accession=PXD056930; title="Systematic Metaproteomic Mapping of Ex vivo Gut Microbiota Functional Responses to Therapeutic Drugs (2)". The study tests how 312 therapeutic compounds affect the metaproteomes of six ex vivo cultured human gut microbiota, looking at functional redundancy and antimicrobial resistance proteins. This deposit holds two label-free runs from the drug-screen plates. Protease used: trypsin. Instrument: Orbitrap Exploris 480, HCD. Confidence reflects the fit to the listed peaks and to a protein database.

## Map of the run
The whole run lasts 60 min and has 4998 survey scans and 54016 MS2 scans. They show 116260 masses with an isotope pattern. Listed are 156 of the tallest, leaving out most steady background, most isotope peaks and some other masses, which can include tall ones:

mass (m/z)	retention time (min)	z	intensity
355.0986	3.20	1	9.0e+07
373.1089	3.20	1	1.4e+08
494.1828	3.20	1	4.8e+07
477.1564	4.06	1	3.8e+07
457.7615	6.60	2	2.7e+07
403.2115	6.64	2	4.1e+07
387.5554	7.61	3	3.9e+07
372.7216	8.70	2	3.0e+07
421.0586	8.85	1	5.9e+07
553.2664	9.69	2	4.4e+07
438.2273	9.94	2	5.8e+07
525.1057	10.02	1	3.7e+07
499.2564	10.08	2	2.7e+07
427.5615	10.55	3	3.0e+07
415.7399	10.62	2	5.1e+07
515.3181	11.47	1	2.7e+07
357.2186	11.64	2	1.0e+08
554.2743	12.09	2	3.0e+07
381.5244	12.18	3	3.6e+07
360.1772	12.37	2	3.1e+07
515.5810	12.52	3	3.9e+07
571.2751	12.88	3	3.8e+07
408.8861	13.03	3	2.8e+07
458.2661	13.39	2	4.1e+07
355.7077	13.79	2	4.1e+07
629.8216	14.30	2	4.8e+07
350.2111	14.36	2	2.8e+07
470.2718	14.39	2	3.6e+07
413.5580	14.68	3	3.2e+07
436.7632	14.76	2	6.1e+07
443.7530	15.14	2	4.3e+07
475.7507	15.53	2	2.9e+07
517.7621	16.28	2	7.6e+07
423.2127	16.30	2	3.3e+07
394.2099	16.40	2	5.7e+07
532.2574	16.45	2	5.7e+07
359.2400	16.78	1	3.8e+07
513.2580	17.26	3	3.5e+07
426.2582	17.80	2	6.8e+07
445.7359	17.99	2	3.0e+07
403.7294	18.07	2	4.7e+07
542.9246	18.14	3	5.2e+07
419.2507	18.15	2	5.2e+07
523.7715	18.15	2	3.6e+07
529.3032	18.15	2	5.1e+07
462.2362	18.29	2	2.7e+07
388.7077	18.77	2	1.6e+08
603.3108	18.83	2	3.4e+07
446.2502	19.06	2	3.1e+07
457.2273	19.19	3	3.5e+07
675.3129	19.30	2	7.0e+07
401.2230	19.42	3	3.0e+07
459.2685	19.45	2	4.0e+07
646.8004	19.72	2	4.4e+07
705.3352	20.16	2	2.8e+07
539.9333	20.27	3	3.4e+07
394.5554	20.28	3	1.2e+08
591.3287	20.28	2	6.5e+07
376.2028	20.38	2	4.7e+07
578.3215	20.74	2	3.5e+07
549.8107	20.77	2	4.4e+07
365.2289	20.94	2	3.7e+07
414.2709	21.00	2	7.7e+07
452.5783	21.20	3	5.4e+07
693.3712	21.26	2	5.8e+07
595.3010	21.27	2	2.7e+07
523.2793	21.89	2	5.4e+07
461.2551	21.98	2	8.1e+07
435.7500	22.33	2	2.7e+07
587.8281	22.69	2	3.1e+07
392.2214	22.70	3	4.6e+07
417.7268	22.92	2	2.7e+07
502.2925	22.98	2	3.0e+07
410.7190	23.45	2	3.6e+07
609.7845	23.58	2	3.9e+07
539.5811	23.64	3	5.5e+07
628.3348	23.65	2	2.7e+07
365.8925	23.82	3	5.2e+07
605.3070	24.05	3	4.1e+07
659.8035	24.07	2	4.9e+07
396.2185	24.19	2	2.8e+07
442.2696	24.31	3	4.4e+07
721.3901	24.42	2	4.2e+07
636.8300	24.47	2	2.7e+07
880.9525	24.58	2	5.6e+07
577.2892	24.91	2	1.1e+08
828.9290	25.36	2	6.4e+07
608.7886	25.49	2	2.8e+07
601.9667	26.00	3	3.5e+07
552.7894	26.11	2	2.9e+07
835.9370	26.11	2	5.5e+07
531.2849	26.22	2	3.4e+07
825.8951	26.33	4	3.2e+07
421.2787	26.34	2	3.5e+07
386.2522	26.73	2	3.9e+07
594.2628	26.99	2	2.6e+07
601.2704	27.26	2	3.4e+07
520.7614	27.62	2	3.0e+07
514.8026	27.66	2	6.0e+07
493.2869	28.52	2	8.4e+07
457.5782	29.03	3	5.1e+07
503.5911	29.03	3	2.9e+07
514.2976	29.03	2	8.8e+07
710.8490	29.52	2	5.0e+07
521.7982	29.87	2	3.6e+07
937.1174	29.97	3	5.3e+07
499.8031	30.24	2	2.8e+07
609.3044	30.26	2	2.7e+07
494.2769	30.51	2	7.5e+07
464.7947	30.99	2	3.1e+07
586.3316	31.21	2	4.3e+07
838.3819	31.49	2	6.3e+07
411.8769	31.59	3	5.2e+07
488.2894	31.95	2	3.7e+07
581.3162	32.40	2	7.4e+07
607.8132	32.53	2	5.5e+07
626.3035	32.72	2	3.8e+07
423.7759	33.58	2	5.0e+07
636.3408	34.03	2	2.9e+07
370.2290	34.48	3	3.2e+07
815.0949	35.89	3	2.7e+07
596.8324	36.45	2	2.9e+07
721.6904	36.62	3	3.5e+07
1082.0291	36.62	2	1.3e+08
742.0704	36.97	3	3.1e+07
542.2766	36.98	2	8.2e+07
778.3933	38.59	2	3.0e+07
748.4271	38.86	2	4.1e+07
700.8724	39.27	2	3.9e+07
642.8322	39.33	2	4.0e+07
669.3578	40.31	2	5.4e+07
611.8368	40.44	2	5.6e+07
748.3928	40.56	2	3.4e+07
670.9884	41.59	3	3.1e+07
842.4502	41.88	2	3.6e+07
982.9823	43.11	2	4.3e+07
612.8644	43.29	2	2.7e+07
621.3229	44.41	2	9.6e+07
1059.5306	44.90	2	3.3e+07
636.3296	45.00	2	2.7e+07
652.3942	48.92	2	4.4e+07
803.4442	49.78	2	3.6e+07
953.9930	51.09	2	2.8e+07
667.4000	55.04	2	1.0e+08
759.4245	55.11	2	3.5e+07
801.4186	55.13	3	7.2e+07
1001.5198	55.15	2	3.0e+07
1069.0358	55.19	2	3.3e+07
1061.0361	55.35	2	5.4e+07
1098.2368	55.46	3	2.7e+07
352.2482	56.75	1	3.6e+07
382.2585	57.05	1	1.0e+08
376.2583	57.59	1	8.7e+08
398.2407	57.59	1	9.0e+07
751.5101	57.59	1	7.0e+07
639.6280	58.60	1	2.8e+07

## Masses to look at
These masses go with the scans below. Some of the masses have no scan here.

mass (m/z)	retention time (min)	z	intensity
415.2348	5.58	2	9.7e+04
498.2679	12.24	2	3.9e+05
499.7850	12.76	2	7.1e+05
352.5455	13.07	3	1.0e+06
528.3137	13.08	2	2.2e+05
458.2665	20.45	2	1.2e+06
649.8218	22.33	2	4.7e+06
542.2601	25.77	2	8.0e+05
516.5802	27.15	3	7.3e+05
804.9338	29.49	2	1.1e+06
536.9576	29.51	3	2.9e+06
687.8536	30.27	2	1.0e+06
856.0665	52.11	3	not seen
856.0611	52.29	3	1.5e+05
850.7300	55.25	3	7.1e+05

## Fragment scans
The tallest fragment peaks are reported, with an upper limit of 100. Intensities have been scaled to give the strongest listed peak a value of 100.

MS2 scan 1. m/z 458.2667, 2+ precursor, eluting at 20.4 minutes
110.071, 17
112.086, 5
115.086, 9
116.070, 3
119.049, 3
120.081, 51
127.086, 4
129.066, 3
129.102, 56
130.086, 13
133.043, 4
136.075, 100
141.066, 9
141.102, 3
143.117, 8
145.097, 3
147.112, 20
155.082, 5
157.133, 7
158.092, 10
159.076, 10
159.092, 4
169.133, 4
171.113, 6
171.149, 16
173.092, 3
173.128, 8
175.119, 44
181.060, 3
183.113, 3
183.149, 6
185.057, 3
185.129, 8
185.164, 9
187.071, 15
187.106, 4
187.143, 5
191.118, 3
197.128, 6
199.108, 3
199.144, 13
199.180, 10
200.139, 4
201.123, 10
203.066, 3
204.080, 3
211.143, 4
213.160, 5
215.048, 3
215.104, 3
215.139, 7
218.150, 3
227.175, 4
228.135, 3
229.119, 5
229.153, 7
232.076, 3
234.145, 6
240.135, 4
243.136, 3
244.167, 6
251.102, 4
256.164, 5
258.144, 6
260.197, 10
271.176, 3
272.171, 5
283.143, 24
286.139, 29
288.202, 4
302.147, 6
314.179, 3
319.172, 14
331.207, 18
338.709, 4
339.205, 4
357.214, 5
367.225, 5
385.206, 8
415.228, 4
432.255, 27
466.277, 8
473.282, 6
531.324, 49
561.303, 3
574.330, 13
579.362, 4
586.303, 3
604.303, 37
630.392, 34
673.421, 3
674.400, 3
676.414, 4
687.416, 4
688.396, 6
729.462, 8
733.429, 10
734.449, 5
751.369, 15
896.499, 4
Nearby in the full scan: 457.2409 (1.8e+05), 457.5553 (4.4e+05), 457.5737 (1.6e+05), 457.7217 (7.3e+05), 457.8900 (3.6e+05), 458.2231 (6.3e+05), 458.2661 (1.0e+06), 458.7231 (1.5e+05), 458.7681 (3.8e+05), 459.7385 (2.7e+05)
ID: ADVVVIGSR
Conf.: very likely, 95%
Explained peaks: y5 = 531.324 | y1 = 175.119 | y6 = 630.392 | b3 = 286.139 | y4 = 432.255 | b2 = 187.071 | y3 = 319.172 | a2 = 159.076 | y1-17 = 158.092 | y7 = 729.462 | b4 = 385.206 | y3-17 = 302.147 | a3 = 258.144 | a4 = 357.214 | imm R-17 = 112.086 | y4-17 = 415.228

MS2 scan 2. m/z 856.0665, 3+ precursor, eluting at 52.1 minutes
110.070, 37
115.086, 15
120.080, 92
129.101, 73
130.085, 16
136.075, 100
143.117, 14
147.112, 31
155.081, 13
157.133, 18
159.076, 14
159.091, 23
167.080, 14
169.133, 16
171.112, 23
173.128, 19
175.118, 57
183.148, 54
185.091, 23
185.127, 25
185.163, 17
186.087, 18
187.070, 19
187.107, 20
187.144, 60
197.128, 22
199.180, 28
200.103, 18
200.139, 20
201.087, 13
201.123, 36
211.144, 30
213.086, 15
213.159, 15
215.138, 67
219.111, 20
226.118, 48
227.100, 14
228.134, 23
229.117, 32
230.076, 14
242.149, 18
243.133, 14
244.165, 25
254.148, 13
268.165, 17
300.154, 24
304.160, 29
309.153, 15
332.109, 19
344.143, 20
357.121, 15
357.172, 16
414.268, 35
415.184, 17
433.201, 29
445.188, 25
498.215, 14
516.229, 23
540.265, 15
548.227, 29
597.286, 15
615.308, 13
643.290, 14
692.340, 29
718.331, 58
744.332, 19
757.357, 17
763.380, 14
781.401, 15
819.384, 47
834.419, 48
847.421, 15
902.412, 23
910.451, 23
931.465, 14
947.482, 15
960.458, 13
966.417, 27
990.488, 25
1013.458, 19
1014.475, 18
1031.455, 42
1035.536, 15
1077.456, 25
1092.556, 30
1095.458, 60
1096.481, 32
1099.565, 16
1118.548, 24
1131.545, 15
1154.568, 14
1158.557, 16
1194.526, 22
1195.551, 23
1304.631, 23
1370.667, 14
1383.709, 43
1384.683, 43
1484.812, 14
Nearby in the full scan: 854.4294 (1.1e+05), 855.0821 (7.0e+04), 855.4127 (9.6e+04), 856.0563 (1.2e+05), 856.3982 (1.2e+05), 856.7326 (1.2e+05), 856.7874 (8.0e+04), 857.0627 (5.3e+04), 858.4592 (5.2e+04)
ID: TLDDLGELATDDLVEM[Oxidation]TGIDEER
Conf.: near certain, 99%
Explained peaks: b2 = 215.138 | y9 = 1095.458 | a2 = 187.144 | y6 = 718.331 | y1 = 175.118 | y7 = 819.384 | y9-64 = 1031.455 | y4 = 548.227 | y2 = 304.160 | y3 = 433.201 | y8 = 966.417 | b4 = 445.188 | y9-18 = 1077.456 | int(LGE) = 300.154 | y8-64 = 902.412 | b9-18 = 910.451 | y10 = 1194.526 | b2-18 = 197.128 | int(LDD) = 344.143 | b7 = 744.332 | int(TDD) = 332.109 | int(DLGE) = 415.184 | b6-18 = 597.286 | b5-18 = 540.265 | b6 = 615.308

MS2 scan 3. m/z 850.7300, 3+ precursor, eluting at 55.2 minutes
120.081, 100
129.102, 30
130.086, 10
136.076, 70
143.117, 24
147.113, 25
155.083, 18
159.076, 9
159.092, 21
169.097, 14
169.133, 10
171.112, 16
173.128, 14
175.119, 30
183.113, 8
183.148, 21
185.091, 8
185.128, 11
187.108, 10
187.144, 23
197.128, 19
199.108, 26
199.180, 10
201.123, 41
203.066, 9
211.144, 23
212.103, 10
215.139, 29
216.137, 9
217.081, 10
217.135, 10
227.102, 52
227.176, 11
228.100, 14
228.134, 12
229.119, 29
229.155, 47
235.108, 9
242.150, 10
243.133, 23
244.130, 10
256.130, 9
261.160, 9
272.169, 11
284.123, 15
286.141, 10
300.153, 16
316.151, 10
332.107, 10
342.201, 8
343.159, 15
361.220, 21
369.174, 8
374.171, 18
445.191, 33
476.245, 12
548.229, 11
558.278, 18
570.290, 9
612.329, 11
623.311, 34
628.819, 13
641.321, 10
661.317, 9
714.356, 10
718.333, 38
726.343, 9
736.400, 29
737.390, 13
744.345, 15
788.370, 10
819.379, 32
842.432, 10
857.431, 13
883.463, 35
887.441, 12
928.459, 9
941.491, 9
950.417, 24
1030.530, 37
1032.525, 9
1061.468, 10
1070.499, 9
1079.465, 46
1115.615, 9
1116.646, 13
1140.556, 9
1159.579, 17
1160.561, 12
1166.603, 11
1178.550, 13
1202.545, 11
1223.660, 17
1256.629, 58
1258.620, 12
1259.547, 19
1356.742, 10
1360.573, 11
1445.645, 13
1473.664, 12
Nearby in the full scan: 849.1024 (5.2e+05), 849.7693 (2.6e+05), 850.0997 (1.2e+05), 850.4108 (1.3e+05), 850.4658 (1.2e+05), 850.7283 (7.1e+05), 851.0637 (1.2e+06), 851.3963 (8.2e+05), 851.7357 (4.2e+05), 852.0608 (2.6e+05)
Compared with scan 2, this peptide measures about 16.01 Da lighter. Recurring here: that scan's b2, b4, b7, y1, y4, y6 and y7. Moved by the same mass: scan 2's y8 to 950.417, y9 to 1079.465.
ID: TLDDLGELATDDLVEMTGIDEER
Conf.: near certain, 99%
Explained peaks: y9 = 1079.465 | y6 = 718.333 | b4 = 445.191 | y7 = 819.379 | y1 = 175.119 | b2 = 215.139 | y8 = 950.417 | a2 = 187.144 | b2-18 = 197.128 | b12 = 1259.547 | b5 = 558.278 | int(LGE) = 300.153 | b7 = 744.345 | y10 = 1178.550 | b8 = 857.431 | y4 = 548.229 | y9-18 = 1061.468 | int(TDD) = 332.107 | int(DLG) = 286.141 | b7-18 = 726.343 | y5 = 661.317 | b9 = 928.459 | int(LVE) = 342.201

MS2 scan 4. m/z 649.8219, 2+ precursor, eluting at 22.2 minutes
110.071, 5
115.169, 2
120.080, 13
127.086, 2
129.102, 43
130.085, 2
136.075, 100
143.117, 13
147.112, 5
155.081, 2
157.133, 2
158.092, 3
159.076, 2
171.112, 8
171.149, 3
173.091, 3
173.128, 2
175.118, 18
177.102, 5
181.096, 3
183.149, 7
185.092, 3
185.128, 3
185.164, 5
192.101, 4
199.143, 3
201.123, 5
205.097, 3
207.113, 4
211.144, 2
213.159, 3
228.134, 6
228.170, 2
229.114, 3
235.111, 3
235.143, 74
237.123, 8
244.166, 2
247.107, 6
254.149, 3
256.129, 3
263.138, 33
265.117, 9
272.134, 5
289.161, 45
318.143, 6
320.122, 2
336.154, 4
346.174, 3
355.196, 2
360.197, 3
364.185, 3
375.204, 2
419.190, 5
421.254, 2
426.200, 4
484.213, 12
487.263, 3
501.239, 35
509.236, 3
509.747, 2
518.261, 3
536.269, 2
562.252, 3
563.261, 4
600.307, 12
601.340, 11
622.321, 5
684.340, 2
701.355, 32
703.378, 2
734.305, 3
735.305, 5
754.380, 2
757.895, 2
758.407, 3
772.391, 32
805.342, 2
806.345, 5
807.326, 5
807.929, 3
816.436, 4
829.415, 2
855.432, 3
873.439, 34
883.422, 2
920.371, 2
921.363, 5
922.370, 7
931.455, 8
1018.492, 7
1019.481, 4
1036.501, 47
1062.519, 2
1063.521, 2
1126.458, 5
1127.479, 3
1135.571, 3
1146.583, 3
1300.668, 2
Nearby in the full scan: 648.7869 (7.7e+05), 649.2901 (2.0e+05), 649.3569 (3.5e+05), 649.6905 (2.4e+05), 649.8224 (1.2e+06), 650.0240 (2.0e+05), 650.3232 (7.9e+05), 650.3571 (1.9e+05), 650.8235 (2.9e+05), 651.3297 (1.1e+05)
ID: YVYTATVPDNR
Conf.: near certain, 99%
Explained peaks: imm Y = 136.075 | a2 = 235.143 | y9 = 1036.501 | y2 = 289.161 | y4 = 501.239 | y8 = 873.439 | b2 = 263.138 | y7 = 772.391 | y6 = 701.355 | y1 = 175.118 | y5 = 600.307 | y4-17 = 484.213 | int(YT) = 265.117 | int(YT-28) = 237.123 | y9-18 = 1018.492 | int(YT-18) = 247.107 | int(YTA-18) = 318.143 | y2-17 = 272.134 | int(TV) = 201.123 | y9-17 = 1019.481 | int(YTA) = 336.154 | b3 = 426.200 | y8-18 = 855.432 | int(VYT-18) = 346.174 | y1-17 = 158.092 | b4-18 = 509.236 | int(VYT) = 364.185 | y10 = 1135.571 | int(TA) = 173.091 | y9-18^2 = 509.747 | y7-18 = 754.380 | int(TA-18) = 155.081 | int(TV-28) = 173.128

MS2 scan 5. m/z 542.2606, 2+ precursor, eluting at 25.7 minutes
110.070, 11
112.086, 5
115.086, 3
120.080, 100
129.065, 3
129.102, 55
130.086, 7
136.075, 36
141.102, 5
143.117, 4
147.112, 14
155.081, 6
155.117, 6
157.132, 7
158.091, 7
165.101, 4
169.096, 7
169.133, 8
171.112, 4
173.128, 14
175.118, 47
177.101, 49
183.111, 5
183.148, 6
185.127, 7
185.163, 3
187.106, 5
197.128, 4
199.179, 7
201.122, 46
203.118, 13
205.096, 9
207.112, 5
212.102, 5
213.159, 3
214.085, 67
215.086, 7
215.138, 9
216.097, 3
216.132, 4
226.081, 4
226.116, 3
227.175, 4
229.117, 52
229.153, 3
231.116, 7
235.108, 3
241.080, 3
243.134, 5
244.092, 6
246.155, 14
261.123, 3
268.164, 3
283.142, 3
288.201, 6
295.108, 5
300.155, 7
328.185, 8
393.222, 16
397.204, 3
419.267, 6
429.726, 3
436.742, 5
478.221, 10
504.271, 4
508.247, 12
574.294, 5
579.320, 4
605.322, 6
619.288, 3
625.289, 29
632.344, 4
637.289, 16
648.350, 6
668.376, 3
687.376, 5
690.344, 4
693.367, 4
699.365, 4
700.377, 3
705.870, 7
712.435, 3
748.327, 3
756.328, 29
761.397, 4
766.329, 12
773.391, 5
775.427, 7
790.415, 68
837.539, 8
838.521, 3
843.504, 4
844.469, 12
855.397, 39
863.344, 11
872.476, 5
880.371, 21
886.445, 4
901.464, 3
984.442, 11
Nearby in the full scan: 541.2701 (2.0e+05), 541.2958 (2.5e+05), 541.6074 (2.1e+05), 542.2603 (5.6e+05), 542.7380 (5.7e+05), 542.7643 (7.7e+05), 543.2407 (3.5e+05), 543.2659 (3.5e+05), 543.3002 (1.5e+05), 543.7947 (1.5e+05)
ID: VEVMFSSER
Conf.: near certain, 99%
Explained peaks: imm F = 120.080 | b2 = 229.117 | y1 = 175.118 | a2 = 201.122 | y7 = 855.397 | y6 = 756.328 | y5 = 625.289 | y8 = 984.442 | y4 = 478.221 | b3 = 328.185 | y1-17 = 158.091 | imm R-17 = 112.086
Probably co-isolated: GFNEEDFAR/2 at m/z 542.74, with b2 = 205.096 | y2 = 246.155 | y3 = 393.222 | y4 = 508.247 | y5 = 637.289 | y6 = 766.329 | y7 = 880.371

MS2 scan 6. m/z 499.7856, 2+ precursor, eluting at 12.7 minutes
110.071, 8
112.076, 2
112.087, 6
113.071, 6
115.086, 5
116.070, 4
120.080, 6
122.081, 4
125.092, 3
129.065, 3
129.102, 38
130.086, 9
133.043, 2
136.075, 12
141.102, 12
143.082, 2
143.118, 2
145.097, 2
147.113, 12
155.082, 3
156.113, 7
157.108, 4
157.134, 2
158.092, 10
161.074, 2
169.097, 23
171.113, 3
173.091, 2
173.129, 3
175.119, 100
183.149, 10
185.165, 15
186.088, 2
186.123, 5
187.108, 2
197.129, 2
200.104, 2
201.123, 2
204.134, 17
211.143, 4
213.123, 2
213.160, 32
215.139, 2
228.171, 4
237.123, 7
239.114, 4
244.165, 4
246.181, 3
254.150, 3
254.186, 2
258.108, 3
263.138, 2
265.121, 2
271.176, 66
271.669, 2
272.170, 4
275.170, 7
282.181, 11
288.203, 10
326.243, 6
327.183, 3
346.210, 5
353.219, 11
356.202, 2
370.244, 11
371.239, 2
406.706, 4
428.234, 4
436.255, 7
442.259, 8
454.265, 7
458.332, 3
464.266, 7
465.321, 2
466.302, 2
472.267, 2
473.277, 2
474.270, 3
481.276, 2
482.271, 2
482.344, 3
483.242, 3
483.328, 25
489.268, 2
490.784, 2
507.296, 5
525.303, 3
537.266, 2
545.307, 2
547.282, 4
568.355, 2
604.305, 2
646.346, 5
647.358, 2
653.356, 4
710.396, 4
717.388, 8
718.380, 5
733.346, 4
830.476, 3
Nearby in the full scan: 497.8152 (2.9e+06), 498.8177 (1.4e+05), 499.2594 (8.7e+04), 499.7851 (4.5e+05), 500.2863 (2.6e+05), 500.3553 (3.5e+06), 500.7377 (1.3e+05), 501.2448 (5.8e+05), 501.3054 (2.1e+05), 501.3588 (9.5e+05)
ID: KLPDAQAQK
Conf.: very likely, 90%
Explained peaks: y1-18 = 129.102 | y1 = 147.113 | y1-17 = 130.086 | b4-18 = 436.255 | y2 = 275.170 | b4 = 454.265 | y3 = 346.210 | b5-18 = 507.296 | b6 = 653.356 | b5 = 525.303 | b5-18^2 = 254.150 | b6^2 = 327.183 | y4 = 474.270 | p-18^2 = 490.784 | y5 = 545.307

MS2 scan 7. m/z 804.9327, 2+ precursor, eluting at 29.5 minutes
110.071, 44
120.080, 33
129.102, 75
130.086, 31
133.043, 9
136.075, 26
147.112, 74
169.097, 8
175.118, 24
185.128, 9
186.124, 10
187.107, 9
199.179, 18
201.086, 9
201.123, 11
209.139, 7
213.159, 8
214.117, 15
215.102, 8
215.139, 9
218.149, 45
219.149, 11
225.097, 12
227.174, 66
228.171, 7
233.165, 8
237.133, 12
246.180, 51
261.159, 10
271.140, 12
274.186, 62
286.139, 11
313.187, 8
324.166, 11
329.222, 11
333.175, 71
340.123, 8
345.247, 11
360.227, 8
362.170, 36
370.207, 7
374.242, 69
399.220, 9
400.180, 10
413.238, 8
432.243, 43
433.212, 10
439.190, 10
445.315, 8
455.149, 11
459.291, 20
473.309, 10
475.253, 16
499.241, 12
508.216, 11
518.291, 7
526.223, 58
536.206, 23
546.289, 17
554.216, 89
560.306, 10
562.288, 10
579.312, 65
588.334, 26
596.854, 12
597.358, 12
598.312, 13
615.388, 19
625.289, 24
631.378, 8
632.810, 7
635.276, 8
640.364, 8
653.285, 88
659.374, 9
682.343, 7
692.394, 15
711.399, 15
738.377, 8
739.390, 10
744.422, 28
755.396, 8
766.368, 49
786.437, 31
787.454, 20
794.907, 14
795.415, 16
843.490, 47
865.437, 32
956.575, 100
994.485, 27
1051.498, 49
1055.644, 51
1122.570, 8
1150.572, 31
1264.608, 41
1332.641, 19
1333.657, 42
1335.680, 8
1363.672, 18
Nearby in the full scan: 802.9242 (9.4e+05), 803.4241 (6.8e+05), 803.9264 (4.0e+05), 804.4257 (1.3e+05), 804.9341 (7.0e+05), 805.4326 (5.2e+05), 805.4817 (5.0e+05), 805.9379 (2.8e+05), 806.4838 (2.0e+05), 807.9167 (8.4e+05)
ID: VDDSHVIVEGVNVVK
Conf.: near certain, 99%
Explained peaks: y9 = 956.575 | b5 = 554.216 | b6 = 653.285 | y1-18 = 129.102 | y1 = 147.112 | a5 = 526.223 | y10 = 1055.644 | y2 = 246.180 | b7 = 766.368 | b10 = 1051.498 | y8 = 843.490 | imm H = 110.071 | b12 = 1264.608 | b8 = 865.437 | y1-17 = 130.086 | b11 = 1150.572 | y7 = 744.422 | b9 = 994.485 | y11-17^2 = 588.334 | a6 = 625.289 | b5-18 = 536.206 | y4 = 459.291 | y6 = 615.388 | b13 = 1363.672 | int(VN) = 214.117 | int(GVN) = 271.140 | int(SH) = 225.097 | y11^2 iso1 = 597.358 | y11^2 = 596.854 | int(HV) = 237.133 | y3 = 345.247 | int(SHV) = 324.166 | int(DDSH) = 455.149 | int(VEG) = 286.139 | int(DSHV) = 439.190 | int(EGVN) = 400.180 | int(VN-28) = 186.124 | int(IVEG) = 399.220 | a2 = 187.107 | a11 = 1122.570 | int(VI) = 213.159 | a13 = 1335.680 | y12^2 = 640.364 | a7 = 738.377 | int(DSH) = 340.123 | y8-18^2 = 413.238 | int(VNV) = 313.187 | b6-18 = 635.276 | b2 = 215.102 | y14^2 = 755.396 | b13^2 = 682.343 | int(GVNV) = 370.207 | y2-18 = 228.171 | int(HV-28) = 209.139 | b12^2 = 632.810

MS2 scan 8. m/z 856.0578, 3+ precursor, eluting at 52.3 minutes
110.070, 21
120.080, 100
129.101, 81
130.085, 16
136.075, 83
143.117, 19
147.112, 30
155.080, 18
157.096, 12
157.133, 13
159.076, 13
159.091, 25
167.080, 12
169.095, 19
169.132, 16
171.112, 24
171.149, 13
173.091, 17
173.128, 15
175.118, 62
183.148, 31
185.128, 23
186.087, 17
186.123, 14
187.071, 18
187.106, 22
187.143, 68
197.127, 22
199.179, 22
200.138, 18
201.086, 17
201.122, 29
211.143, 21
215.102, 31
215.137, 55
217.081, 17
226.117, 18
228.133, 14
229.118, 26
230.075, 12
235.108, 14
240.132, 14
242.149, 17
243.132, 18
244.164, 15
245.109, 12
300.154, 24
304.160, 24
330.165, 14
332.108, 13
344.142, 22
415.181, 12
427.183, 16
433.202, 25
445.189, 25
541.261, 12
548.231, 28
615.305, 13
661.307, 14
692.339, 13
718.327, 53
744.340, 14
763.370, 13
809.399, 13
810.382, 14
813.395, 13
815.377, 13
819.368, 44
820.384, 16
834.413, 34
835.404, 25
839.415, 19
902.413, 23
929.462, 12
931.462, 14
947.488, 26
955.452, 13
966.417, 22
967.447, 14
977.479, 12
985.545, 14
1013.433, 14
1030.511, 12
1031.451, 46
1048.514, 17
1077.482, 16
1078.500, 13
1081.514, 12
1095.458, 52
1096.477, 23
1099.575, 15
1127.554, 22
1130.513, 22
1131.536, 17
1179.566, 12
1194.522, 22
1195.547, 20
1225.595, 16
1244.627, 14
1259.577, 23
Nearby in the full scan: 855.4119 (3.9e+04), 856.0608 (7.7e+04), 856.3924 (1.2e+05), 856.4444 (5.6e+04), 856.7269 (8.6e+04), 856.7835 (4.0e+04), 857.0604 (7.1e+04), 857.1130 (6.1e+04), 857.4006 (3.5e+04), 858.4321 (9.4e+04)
The same precursor as scan 2 and at about the same time. Shared peaks include scan 2's y2, y3, y4, y6, y7, y8, y9 and y10.
ID: TLDDLGELATDDLVEM[Oxidation]TGIDEER
Conf.: near certain, 99%
Explained peaks: a2 = 187.143 | y1 = 175.118 | b2 = 215.137 | y6 = 718.327 | y9 = 1095.458 | y7 = 819.368 | y4 = 548.231 | y3 = 433.202 | b4 = 445.189 | int(LGE) = 300.154 | y2 = 304.160 | b12 = 1259.577 | y8-64 = 902.413 | y8 = 966.417 | int(LDD) = 344.142 | y10 = 1194.522 | b2-18 = 197.127 | b8-18 = 839.415 | b4-18 = 427.183 | y17-18^2 = 967.447 | b3 = 330.165 | b7 = 744.340 | y5 = 661.307 | int(TDD) = 332.108 | b6 = 615.305 | int(DLGE) = 415.181

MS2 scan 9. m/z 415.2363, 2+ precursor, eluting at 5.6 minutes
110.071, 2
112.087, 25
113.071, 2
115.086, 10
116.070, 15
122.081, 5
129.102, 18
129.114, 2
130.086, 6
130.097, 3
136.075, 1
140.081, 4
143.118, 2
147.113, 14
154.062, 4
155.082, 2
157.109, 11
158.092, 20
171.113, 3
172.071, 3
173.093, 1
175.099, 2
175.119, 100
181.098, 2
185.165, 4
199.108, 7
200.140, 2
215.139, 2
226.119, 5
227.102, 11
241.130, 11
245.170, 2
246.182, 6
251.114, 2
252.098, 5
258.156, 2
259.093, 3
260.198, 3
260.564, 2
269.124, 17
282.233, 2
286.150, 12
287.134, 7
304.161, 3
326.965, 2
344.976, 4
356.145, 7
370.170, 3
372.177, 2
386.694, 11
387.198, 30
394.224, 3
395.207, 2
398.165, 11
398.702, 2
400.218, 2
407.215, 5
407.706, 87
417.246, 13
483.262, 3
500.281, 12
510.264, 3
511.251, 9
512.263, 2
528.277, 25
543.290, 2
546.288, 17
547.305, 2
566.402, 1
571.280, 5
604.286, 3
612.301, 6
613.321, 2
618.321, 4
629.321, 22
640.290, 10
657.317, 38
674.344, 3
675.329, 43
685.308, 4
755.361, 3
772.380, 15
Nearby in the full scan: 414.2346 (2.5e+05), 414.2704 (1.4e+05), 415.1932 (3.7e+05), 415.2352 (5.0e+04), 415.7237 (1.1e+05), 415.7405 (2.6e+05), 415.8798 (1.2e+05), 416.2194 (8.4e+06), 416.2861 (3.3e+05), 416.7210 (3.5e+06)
ID: not identified

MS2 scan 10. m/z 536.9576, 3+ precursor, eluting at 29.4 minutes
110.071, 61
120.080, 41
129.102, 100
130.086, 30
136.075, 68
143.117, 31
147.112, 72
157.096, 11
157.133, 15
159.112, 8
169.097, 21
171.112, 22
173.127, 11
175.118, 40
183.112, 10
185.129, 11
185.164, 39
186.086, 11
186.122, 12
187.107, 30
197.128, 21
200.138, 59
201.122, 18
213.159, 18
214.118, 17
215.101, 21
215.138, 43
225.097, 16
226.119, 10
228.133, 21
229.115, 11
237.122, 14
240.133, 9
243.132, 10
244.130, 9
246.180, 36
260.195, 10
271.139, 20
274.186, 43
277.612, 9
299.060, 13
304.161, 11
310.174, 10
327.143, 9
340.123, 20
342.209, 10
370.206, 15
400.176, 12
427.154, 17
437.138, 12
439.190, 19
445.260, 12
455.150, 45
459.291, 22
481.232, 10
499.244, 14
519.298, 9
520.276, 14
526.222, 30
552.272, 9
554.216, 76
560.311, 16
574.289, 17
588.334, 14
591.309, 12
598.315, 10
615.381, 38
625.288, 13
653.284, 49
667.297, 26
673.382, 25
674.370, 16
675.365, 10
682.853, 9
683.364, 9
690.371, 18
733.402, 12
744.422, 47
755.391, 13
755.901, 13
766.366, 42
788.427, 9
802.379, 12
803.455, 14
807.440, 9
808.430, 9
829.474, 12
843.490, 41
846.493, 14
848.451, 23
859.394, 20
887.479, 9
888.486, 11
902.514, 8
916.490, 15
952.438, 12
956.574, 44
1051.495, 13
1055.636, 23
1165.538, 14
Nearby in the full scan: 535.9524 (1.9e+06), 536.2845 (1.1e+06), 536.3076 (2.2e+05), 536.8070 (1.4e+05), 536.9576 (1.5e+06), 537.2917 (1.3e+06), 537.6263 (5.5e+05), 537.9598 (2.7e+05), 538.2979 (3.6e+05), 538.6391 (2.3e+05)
Same neutral mass as scan 7, at another charge and at about the same time. Shared peaks include scan 7's y2, y4, y6, y7, y8, y9, y10 and y14^2.
ID: VDDSHVIVEGVNVVK
Conf.: near certain, 99%
Explained peaks: y1-18 = 129.102 | b5 = 554.216 | y1 = 147.112 | imm H = 110.071 | b6 = 653.284 | y7 = 744.422 | int(DDSH) = 455.150 | y9 = 956.574 | b7 = 766.366 | y8 = 843.490 | y6 = 615.381 | y2 = 246.180 | y1-17 = 130.086 | a2 = 187.107 | a5 = 526.222 | y10 = 1055.636 | y4 = 459.291 | b2 = 215.101 | int(DSH) = 340.123 | int(GVN) = 271.139 | int(DSHV) = 439.190 | int(GVNV) = 370.206 | y11-17^2 = 588.334 | b10 = 1051.495 | a6 = 625.288 | y14^2 = 755.391 | int(EGVN) = 400.176 | y3^2 = 173.127 | b6^2 = 327.143 | b5^2 = 277.612

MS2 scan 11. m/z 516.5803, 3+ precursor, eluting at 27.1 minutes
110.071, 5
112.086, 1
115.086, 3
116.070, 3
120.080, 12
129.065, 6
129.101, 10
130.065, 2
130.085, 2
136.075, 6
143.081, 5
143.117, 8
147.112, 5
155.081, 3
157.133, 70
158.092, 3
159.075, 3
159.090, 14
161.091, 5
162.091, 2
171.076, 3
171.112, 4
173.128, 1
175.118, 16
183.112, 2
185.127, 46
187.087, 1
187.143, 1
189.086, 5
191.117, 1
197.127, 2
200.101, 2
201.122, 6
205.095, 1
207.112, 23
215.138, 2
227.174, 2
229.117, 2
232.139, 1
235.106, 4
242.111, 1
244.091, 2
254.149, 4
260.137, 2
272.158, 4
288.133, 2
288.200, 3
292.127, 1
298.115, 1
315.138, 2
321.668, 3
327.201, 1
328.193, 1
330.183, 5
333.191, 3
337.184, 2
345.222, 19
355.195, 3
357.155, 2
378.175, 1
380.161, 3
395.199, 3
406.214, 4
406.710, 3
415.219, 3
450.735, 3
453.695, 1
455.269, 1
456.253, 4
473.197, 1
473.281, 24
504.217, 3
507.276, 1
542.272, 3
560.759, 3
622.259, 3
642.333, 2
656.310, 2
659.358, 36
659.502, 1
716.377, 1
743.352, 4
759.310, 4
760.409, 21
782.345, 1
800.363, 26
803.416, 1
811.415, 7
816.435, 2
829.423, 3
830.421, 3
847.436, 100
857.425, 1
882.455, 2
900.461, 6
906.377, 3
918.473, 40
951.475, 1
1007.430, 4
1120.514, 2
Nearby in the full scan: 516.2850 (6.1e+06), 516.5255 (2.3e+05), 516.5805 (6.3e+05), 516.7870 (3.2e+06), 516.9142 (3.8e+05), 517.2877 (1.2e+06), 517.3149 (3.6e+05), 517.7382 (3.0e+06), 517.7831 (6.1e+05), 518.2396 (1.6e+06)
ID: AGADIITFHC[Carbamidomethyl]EASR
Conf.: very likely, 90%
Explained peaks: y1 = 175.118 | imm F = 120.080 | b2 = 129.065 | imm H = 110.071 | y8 = 1007.430 | y6 = 759.310 | y5 = 622.259 | y6^2 = 380.161 | y8^2 = 504.217 | y9^2 = 560.759 | y1-17 = 158.092 | y7 = 906.377 | b3 = 200.101 | y9 = 1120.514 | y7^2 = 453.695 | imm R-17 = 112.086

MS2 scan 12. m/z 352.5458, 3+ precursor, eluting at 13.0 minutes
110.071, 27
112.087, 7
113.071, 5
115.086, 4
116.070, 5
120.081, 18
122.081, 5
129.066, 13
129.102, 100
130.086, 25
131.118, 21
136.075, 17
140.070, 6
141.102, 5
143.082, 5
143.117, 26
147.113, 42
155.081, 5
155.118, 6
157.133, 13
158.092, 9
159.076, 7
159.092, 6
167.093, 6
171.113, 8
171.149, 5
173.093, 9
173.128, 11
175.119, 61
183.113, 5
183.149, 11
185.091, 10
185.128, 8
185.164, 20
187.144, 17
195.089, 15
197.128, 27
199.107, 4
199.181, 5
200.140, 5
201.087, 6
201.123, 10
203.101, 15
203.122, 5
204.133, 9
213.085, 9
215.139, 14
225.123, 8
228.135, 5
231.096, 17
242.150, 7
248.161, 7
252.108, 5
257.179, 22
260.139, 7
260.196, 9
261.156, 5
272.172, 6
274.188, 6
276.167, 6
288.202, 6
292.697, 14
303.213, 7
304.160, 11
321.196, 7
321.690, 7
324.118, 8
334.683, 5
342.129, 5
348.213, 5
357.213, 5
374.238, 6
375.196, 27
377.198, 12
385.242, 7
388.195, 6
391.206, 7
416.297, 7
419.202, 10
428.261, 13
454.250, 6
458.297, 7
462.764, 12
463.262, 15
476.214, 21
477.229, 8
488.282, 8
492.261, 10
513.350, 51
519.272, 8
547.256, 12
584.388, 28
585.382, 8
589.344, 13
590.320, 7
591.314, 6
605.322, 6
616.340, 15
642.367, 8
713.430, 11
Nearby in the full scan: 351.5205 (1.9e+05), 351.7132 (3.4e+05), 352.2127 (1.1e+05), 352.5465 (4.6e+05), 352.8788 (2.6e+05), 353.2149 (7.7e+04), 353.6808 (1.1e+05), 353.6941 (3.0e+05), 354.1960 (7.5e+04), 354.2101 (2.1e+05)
ID: LQTEAPLKR
Conf.: near certain, 99%
Explained peaks: y1 = 175.119 | y4 = 513.350 | y5 = 584.388 | y4^2 = 257.179 | y8-17^2 = 463.262 | y5^2 = 292.697 | y8-18^2 = 462.764 | y6 = 713.430 | y1-17 = 158.092 | b2-17 = 225.123 | y3 = 416.297 | y2 = 303.213 | b2 = 242.150 | imm R-17 = 112.087 | y6-18^2 = 348.213 | y3-17^2 = 200.140

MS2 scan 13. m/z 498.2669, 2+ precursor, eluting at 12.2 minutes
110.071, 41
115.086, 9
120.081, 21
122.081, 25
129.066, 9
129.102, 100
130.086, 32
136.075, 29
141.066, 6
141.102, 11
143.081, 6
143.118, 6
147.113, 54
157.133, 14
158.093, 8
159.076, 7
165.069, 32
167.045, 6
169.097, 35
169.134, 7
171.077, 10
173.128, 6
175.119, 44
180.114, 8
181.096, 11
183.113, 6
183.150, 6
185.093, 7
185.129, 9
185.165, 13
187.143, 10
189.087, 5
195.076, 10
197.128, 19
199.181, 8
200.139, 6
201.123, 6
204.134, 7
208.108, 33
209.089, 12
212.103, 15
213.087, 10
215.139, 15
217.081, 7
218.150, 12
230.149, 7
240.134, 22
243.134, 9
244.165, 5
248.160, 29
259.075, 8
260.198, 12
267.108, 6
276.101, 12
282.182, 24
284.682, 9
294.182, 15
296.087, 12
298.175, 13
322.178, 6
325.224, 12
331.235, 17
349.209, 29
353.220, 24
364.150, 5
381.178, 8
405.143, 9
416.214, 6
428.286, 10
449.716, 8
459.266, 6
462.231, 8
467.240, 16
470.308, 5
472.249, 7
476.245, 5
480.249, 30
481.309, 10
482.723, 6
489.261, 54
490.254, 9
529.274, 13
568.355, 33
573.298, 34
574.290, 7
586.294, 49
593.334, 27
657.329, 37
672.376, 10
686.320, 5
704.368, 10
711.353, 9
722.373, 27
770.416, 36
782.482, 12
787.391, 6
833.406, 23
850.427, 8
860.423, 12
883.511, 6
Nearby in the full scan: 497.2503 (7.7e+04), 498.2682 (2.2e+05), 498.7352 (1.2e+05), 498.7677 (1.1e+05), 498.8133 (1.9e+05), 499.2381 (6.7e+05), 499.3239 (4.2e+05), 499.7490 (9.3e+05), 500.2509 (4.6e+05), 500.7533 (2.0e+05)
ID: QPLAGGPAER
Conf.: near certain, 99%
Explained peaks: p-18^2 = 489.261 | y6 = 586.294 | y1 = 175.119 | y7 = 657.329 | y8 = 770.416 | b2-18 = 208.108 | y5 = 529.274 | b2-17 = 209.089 | y9-17 = 850.427 | y1-17 = 158.093 | y4 = 472.249 | b3-17 = 322.178

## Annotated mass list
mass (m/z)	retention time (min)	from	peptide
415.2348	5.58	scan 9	not assigned
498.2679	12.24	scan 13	QPLAGGPAER
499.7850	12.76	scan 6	KLPDAQAQK
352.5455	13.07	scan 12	LQTEAPLKR
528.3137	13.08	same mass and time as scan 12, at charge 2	LQTEAPLKR
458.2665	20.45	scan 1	ADVVVIGSR
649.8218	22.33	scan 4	YVYTATVPDNR
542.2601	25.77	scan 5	VEVMFSSER
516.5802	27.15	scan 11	AGADIITFHC[Carbamidomethyl]EASR
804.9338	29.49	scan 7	VDDSHVIVEGVNVVK
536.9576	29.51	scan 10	VDDSHVIVEGVNVVK
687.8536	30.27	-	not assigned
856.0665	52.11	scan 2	TLDDLGELATDDLVEM[Oxidation]TGIDEER
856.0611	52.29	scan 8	TLDDLGELATDDLVEM[Oxidation]TGIDEER
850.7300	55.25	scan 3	TLDDLGELATDDLVEMTGIDEER